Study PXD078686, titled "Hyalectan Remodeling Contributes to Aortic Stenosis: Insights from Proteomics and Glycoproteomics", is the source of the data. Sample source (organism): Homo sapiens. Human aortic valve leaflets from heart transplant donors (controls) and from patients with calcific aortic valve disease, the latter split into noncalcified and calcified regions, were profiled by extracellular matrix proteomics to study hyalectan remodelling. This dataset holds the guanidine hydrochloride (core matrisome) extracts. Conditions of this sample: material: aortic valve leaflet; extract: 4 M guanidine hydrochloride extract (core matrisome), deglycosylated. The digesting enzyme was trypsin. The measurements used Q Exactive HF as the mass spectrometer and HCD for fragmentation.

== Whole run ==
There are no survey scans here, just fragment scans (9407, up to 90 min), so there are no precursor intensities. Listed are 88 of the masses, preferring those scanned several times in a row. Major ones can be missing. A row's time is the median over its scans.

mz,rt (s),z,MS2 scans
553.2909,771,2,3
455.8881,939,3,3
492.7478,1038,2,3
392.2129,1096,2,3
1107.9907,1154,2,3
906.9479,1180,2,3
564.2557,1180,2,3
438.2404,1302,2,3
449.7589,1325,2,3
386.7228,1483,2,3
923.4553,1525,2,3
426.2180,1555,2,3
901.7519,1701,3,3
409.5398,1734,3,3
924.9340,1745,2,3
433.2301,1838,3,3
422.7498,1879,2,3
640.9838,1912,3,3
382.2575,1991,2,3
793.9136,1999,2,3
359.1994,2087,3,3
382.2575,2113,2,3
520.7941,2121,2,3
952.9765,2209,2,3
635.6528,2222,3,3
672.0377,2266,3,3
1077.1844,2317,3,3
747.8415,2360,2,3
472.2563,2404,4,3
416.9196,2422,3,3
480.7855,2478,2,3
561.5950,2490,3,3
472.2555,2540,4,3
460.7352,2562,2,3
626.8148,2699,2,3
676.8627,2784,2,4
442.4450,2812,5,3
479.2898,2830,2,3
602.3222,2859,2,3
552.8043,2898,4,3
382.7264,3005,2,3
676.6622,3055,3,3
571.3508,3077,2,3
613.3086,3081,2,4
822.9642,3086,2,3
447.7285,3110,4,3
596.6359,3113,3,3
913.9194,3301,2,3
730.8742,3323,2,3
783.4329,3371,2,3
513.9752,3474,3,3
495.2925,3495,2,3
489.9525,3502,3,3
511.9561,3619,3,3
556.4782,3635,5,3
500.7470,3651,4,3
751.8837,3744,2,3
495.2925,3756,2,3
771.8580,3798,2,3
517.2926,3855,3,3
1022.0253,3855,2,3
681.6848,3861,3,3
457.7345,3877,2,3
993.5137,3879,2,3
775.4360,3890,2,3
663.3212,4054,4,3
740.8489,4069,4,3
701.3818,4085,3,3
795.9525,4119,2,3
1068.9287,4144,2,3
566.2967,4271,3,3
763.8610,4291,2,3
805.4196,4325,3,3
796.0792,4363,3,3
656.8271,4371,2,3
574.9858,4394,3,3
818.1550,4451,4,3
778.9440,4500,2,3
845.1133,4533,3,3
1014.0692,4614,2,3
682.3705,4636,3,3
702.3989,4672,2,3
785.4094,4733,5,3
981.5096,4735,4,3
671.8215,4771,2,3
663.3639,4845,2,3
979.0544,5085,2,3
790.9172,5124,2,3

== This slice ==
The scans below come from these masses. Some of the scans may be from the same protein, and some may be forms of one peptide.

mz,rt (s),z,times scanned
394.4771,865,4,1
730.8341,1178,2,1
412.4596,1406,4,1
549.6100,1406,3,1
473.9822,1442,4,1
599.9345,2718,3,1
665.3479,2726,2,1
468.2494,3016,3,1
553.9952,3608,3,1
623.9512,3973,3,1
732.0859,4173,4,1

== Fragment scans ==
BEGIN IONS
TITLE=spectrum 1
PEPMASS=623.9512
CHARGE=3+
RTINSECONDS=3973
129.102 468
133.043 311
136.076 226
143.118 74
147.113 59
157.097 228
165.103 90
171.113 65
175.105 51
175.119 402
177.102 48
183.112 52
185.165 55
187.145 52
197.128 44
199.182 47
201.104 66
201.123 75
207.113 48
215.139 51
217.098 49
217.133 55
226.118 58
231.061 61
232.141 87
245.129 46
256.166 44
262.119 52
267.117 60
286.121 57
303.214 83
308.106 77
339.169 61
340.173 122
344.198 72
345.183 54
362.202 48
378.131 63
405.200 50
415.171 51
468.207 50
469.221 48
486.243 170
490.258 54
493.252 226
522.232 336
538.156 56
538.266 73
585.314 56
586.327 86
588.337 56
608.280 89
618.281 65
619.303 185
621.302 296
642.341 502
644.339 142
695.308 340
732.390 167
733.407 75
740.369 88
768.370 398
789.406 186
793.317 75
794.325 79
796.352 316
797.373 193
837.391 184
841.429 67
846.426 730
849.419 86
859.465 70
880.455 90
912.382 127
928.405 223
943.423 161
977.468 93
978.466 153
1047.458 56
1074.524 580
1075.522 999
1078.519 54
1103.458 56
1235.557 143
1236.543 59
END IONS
Candidate peptides:
- SRYDVFC[Carbamidomethyl]FTSNFNGR, probability 99%
Protein: Hyaluronan and proteoglycan link protein 1 (HAPLN1, P10915)
Peaks accounted for:
imm. C(cam): 133.043
imm. Y: 136.076
y1: 175.119
y2: 232.141
y4: 493.252
b4: 522.232
parent-NH3+++: 618.281
b5: 621.302
b6: 768.370
b7: 928.405
Likely also present: FNKPFVFLM[Oxidation]IEQNTK/3 at m/z 624.66, with y1 147.113, b2 262.119, y3 362.202, y5 619.303, y6 732.390, b6 733.407

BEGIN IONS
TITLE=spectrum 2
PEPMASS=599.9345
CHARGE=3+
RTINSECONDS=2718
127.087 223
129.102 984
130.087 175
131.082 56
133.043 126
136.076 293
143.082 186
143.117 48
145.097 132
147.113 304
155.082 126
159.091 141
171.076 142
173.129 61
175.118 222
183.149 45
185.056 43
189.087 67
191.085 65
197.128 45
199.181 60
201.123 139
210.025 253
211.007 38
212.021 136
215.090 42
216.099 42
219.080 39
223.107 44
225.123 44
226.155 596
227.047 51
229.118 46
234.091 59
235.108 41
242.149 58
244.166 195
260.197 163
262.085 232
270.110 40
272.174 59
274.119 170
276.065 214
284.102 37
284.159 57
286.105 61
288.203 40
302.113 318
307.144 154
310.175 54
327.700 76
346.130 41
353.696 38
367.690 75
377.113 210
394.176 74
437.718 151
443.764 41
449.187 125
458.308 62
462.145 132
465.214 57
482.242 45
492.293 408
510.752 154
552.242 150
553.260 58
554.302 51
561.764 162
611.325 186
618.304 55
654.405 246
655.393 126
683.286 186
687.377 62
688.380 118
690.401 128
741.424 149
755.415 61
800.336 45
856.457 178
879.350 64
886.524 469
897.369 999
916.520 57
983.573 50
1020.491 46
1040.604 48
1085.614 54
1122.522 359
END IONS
Candidate peptides:
- TC[Carbamidomethyl]DWLPKPN[Deamidated]MSASC[Carbamidomethyl]K selected as M+2, probability 80%
- TC[Carbamidomethyl]DWLPKPNMSASC[Carbamidomethyl]K selected as M+3, probability 5%
Protein: Prosaposin (PSAP, P07602)
Peaks accounted for (best match):
y1-H2O: 129.102
y1-NH3: 130.087
imm. C(cam): 133.043
y1: 147.113
imm. W: 159.091
a2: 234.091
b2: 262.085
y2: 307.144
b3: 377.113
y3: 394.176
y4: 465.214
y5: 552.242
y6: 683.286

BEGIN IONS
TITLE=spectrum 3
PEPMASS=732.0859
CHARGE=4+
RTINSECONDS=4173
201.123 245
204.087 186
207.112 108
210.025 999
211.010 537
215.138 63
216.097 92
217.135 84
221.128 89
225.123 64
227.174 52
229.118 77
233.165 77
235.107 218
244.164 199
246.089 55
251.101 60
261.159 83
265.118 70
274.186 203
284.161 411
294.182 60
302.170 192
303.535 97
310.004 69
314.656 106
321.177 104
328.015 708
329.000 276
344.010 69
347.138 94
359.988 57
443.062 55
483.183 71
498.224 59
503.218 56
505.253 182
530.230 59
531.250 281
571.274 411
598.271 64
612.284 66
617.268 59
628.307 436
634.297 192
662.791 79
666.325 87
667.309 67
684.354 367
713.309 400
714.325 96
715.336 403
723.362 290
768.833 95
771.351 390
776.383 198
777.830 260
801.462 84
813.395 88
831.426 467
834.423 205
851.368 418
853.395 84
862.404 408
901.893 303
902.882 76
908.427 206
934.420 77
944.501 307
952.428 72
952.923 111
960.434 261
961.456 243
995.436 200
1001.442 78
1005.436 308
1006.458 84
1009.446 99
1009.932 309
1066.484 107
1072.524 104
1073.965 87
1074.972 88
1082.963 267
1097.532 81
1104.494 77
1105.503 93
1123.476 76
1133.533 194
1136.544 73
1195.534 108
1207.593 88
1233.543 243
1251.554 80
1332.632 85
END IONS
Candidate peptides:
- STLMNTLFNTTFETEEASHHEAC[Carbamidomethyl]VR, probability 99%
Protein: Septin-8 (SEPTIN8, Q92599)
Peaks accounted for:
y2: 274.186
b3-H2O: 284.161
b3: 302.170
int MNT: 347.138
y8++: 498.224
y4: 505.253
b5-NH3: 530.230
y10++: 598.271
y5-NH3: 617.268
y5: 634.297
y11++: 662.791
y12++: 713.309
y13-H2O++: 768.833
y6: 771.351
y13++: 777.830
y14++: 851.368
y15++: 901.893
y7: 908.427
y16++: 952.428
y16++ iso1: 952.923
y8: 995.436
y17++: 1009.446
y9: 1066.484
y18-H2O++: 1073.965
y18++: 1082.963
y10: 1195.534

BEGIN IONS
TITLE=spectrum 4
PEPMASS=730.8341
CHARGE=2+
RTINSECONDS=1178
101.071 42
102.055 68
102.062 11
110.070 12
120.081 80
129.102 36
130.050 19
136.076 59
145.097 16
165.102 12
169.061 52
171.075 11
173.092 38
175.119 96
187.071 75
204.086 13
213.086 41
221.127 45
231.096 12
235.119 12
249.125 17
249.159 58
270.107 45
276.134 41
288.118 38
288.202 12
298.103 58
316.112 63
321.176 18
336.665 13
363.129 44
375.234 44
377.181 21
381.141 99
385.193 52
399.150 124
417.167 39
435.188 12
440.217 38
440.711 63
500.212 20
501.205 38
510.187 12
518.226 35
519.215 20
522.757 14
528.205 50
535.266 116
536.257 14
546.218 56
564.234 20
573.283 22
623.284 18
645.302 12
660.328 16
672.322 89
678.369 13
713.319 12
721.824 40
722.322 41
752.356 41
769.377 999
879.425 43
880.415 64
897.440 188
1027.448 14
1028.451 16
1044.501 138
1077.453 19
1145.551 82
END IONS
Candidate peptides:
- EGETFQPHC[Carbamidomethyl]SIR, probability 99%
Protein: CCN family member 5 (CCN5, O76076)
Peaks accounted for:
imm. Q: 101.071
a1: 102.055
imm. H: 110.070
imm. F: 120.081
b2-H2O: 169.061
y1: 175.119
b2: 187.071
int ET-H2O: 213.086
int TF-CO: 221.127
int ET: 231.096
int PH: 235.119
int TF: 249.125
int FQ: 276.134
a3: 288.118
y2: 288.202
b3-H2O: 298.103
b3: 316.112
y3: 375.234
int TFQ: 377.181
y6++: 385.193
b4-H2O: 399.150
b4: 417.167
int GETF: 435.188
y7-H2O++: 440.217
y7-NH3++: 440.711
y8++: 522.757
y4: 535.266
b5-H2O: 546.218
b5: 564.234
y9++: 573.283
y5: 672.322
parent-H2O++: 721.824
parent-NH3++: 722.322
y6-NH3: 752.356
y6: 769.377
y7-H2O: 879.425
y7-NH3: 880.415
y7: 897.440
y8: 1044.501
y9: 1145.551

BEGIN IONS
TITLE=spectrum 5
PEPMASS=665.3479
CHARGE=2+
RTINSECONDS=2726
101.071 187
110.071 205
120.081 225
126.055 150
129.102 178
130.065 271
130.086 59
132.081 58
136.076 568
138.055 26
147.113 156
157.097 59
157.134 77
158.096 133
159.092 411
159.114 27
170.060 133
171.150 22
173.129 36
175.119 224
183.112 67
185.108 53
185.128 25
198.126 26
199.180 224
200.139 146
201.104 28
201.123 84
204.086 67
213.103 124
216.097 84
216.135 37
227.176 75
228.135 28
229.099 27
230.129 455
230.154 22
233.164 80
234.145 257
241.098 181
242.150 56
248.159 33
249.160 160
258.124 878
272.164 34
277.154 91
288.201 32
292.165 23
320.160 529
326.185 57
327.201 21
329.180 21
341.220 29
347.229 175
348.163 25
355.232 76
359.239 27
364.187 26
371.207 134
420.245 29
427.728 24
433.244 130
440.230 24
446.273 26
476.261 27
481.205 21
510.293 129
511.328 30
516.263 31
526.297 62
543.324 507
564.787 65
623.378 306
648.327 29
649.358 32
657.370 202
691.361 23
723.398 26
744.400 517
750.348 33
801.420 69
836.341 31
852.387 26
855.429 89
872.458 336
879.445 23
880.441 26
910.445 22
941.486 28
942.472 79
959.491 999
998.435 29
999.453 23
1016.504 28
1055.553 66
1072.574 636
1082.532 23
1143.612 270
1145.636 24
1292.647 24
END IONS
Candidate peptides:
- WALSQSNPSALR, probability 99%
Protein: Transitional endoplasmic reticulum ATPase (VCP, P55072)
Peaks accounted for:
imm. Q: 101.071
int AL-CO: 157.134
imm. W: 159.092
int LS-CO: 173.129
y1: 175.119
int LS-H2O: 183.112
int AL: 185.128
int LS: 201.123
int SQ: 216.097
a2: 230.129
b2: 258.124
y2: 288.201
int LSQ: 329.180
y3: 359.239
y7-NH3++: 364.187
b3: 371.207
y8-H2O++: 427.728
b4-H2O: 440.230
y4: 446.273
y5-NH3: 526.297
y5: 543.324
y6: 657.370
y7: 744.400
y8-NH3: 855.429
y8: 872.458
y9-H2O: 941.486
y9-NH3: 942.472
y9: 959.491
y10-NH3: 1055.553
y10: 1072.574
y11: 1143.612

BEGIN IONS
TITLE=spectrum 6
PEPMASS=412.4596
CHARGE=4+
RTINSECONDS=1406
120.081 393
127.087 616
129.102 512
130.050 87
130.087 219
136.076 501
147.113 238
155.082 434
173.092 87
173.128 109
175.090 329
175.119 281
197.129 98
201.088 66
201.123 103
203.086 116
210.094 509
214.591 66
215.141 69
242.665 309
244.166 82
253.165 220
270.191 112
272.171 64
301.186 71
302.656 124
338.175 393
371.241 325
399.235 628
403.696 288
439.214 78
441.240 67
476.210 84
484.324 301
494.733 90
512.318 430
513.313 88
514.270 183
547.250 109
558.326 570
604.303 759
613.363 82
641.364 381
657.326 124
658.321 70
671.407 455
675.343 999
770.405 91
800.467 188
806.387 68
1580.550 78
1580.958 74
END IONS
Candidate peptides:
- IRELEEAMAGERDK, probability 99%
Protein: Lamin-B2 (LMNB2, Q03252)
Peaks accounted for:
b2-NH3++: 127.087
y1-H2O: 129.102
y1-NH3: 130.087
y1: 147.113
int EA-CO: 173.092
int AM-CO: 175.090
int EA: 201.088
int AM: 203.086
b2-NH3: 253.165
b2: 270.191
y5++: 302.656
y6++: 338.175
a3: 371.241
b3: 399.235
y7++: 403.696
y8++: 439.214
a4: 484.324
y9-H2O++: 494.733
b4: 512.318
y5: 604.303
a5: 613.363
b5: 641.364
y6-H2O: 657.326
y6-NH3: 658.321
y6: 675.343
b6: 770.405
y7: 806.387

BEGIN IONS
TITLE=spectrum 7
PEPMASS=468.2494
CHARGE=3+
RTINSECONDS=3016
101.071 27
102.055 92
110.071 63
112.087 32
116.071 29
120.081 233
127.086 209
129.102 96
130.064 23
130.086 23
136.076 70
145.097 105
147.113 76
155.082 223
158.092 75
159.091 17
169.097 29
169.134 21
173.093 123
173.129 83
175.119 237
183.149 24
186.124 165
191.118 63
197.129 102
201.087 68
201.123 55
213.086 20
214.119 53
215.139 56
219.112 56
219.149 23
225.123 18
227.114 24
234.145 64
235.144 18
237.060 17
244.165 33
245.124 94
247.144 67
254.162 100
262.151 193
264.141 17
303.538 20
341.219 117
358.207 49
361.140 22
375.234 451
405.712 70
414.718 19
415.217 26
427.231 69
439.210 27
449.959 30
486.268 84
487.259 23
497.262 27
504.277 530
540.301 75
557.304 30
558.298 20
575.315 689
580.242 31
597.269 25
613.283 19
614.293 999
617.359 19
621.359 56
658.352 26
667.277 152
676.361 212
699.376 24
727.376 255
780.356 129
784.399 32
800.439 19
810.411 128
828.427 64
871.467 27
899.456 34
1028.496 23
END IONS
Candidate peptides:
- NLEFQGPLEISR, probability 90%
Protein: Vacuolar protein sorting-associated protein 37C (VPS37C, A5D8V6)
Peaks accounted for:
imm. Q: 101.071
imm. E: 102.055
imm. R-NH3: 112.087
imm. F: 120.081
y1-NH3: 158.092
y1: 175.119
y2-NH3: 245.124
y2: 262.151
y3-NH3: 358.207
y3: 375.234
y4-H2O: 486.268
y4: 504.277
int PLEIS: 540.301
b5-H2O: 614.293
y5: 617.359
a8: 871.467
b8: 899.456
b9: 1028.496

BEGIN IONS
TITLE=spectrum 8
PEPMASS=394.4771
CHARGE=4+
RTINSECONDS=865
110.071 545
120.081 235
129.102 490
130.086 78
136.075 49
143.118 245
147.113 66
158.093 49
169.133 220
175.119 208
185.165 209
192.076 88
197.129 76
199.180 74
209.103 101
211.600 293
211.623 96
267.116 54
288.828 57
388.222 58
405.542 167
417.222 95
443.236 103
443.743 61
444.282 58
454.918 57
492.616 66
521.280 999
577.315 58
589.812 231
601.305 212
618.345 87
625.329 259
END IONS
Candidate peptides:
- VLLAHGVGARPGGQSR, probability 99%
Protein: Carbohydrate sulfotransferase 7 (CHST7, Q9NS84)
Peaks accounted for:
imm. H: 110.071
y1-NH3: 158.093
y1: 175.119
a2: 185.165
int AH: 209.103
y13+++: 417.222
y9++: 443.236
y14+++: 454.918
y15+++: 492.616
y11++: 521.280
y12++: 589.812
y6: 601.305
y13++: 625.329

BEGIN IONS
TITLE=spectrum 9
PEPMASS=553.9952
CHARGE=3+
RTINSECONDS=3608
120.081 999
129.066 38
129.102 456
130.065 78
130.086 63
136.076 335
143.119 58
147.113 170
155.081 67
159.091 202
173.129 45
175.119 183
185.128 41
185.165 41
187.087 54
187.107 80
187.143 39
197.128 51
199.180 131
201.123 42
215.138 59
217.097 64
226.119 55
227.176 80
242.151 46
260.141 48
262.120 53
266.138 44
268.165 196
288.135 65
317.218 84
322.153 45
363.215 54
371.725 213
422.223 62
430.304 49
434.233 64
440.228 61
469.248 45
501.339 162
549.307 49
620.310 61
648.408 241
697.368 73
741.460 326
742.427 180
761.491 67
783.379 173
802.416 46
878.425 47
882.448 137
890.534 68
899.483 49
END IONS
Candidate peptides:
- KLKDEGVELFAIGIK, probability 99%
Protein: Collagen alpha-1(XII) chain (COL12A1, Q99715)
Peaks accounted for:
imm. F: 120.081
y1-H2O: 129.102
y1-NH3: 130.086
y1: 147.113
int AIG: 242.151
y3: 317.218
y4: 430.304
y5: 501.339
y6: 648.408
y7: 761.491
y8: 890.534
b8: 899.483

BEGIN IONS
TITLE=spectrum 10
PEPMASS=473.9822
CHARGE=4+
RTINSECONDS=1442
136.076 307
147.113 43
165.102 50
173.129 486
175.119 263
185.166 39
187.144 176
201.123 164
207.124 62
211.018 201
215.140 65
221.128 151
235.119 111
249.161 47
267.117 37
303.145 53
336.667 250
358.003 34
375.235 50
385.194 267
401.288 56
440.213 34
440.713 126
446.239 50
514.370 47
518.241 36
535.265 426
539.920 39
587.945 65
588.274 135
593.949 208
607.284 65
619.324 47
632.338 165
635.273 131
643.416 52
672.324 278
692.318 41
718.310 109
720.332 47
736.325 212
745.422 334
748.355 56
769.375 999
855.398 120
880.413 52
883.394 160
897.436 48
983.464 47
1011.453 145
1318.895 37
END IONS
Relative to scan 4, the neutral mass is about 432.25 Da heavier. Recurring here: that scan's y1, y3, y4, y5, y6, y6++ and y7. Shifted by that mass: scan 4's b2 to 619.324 (b5 here), b3 to 748.355 (b6 here).
Candidate peptides:
- LYREGETFQPHC[Carbamidomethyl]SIR, probability 99%
Protein: CCN family member 5 (CCN5, O76076)
Peaks accounted for:
imm. Y: 136.076
int SI-CO: 173.129
y1: 175.119
int SI: 201.123
int PH-CO: 207.124
int PH: 235.119
a2: 249.161
y5++: 336.667
y3: 375.235
y6++: 385.194
y7-H2O++: 440.213
y7-NH3++: 440.713
y4-NH3: 518.241
y4: 535.265
y14+++: 593.949
b5: 619.324
y5: 672.324
b6: 748.355
y6: 769.375
y7-NH3: 880.413
y7: 897.436

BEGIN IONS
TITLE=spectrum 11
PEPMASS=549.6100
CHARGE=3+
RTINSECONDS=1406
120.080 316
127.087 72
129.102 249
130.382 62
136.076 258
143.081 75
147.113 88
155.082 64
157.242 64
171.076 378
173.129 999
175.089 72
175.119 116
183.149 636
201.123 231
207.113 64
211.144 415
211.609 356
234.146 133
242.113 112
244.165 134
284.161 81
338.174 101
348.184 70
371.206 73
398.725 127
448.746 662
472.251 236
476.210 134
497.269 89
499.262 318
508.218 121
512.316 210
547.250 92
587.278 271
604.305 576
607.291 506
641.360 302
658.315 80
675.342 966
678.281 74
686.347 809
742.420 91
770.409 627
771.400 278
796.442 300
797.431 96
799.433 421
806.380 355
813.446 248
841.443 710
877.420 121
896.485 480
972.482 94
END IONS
Same neutral mass as scan 6, in a different charge state and at about the same time. The peaks in common include scan 6's b4, b5, b6, y1, y5, y6, y6++ and y7.
Candidate peptides:
- IRELEEAMAGERDK, probability 99%
Protein: Lamin-B2 (LMNB2, Q03252)
Peaks accounted for:
b2-NH3++: 127.087
y1-H2O: 129.102
y1: 147.113
y6++: 338.174
b4: 512.316
y5-NH3: 587.278
y5: 604.305
b5: 641.360
y6-NH3: 658.315
y6: 675.342
b6: 770.409
y7: 806.380
a7: 813.446
b7: 841.443
y8: 877.420
b8: 972.482

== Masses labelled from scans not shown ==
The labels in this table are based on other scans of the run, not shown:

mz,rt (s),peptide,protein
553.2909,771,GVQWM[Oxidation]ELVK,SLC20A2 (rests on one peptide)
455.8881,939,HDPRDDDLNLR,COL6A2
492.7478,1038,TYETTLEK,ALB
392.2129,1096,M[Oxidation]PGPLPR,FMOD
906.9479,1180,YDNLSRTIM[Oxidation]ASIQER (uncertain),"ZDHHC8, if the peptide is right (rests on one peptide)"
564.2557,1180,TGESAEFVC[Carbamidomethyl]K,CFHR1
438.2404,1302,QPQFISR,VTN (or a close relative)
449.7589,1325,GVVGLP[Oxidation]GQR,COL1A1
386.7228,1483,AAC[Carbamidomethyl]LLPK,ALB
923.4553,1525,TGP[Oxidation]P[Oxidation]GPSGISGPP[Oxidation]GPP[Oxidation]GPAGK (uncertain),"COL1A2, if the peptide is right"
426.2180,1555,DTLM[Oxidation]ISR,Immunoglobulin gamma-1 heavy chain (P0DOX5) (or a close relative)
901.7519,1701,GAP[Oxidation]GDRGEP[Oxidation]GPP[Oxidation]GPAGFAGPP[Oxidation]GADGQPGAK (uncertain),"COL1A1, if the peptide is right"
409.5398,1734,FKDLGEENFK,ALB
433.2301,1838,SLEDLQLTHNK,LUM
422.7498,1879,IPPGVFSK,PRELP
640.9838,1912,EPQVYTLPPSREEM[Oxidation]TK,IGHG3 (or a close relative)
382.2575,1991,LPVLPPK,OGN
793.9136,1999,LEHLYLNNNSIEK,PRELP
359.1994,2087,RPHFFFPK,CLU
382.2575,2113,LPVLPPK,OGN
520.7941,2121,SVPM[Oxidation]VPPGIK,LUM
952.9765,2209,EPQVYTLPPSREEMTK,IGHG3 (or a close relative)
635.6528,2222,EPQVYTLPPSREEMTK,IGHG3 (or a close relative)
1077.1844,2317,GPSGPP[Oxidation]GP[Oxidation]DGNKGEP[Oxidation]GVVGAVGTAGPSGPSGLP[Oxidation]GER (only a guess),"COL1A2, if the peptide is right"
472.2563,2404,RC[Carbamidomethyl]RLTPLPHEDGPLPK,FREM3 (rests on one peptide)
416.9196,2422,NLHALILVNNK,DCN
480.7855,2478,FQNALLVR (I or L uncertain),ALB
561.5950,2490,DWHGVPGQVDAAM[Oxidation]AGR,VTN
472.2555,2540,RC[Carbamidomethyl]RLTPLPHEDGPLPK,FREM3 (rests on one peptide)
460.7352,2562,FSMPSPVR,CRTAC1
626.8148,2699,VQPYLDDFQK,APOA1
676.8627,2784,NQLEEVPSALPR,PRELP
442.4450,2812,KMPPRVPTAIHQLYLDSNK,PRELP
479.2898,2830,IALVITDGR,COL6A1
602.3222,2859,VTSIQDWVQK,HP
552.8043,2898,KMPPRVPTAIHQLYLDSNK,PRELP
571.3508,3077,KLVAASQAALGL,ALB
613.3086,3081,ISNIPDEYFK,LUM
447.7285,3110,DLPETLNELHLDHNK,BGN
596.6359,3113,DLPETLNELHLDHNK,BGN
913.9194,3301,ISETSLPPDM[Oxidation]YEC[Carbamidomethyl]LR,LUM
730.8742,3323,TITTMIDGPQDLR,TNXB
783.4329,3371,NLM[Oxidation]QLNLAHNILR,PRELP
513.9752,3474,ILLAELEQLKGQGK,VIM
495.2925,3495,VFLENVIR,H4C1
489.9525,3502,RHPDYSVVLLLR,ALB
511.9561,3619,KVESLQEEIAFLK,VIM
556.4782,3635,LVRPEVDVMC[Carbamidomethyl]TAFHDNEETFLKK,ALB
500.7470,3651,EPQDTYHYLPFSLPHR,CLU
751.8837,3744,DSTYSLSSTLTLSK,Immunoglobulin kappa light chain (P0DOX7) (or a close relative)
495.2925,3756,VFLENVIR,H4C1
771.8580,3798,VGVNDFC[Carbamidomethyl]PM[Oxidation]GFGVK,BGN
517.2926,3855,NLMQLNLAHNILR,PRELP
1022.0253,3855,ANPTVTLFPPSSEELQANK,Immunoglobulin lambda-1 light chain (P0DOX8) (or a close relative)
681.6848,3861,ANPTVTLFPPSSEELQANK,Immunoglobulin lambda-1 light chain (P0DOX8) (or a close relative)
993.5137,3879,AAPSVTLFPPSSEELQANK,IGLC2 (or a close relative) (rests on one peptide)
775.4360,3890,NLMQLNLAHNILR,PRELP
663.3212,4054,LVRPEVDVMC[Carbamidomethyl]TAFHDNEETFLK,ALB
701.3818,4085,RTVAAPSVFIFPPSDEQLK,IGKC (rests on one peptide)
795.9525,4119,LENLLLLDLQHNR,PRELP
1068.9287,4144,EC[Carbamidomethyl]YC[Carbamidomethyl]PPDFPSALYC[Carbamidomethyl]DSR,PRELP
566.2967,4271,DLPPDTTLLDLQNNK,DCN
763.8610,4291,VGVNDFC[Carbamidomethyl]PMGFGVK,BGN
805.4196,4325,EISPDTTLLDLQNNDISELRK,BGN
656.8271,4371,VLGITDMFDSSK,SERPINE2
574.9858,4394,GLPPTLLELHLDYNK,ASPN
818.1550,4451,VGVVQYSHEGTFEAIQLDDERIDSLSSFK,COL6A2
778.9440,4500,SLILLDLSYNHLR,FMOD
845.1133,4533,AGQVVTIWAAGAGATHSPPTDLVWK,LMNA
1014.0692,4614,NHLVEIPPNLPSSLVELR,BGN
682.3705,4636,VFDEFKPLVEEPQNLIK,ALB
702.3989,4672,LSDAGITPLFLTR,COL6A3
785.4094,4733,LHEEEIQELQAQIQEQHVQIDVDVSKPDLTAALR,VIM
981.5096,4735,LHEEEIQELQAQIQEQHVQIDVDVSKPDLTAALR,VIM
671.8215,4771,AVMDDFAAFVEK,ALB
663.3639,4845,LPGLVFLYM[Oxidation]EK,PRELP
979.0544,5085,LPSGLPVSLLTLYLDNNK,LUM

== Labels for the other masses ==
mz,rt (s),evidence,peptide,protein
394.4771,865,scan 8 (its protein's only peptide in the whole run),VLLAHGVGARPGGQSR,CHST7 (rests on one peptide)
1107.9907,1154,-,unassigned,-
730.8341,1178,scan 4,EGETFQPHC[Carbamidomethyl]SIR,CCN5
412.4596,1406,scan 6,IRELEEAMAGERDK,LMNB2
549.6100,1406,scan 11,IRELEEAMAGERDK,LMNB2
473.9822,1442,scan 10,LYREGETFQPHC[Carbamidomethyl]SIR,CCN5
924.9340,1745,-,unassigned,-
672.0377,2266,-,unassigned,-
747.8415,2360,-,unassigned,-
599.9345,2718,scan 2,TC[Carbamidomethyl]DWLPKPN[Deamidated]MSASC[Carbamidomethyl]K selected as M+2 (uncertain),PSAP
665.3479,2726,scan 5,WALSQSNPSALR,VCP
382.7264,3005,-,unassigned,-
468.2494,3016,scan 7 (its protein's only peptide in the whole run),NLEFQGPLEISR,VPS37C (rests on one peptide)
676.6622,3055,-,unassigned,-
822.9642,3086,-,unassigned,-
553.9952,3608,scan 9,KLKDEGVELFAIGIK,COL12A1
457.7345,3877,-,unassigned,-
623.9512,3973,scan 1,SRYDVFC[Carbamidomethyl]FTSNFNGR,HAPLN1
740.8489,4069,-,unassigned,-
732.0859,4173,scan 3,STLMNTLFNTTFETEEASHHEAC[Carbamidomethyl]VR,SEPTIN8
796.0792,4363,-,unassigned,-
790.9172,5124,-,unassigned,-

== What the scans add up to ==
- Scans 4 and 10: 2 peptides of CCN family member 5 (CCN5, O76076). These scans cover residues 106-120 of its 250 residues.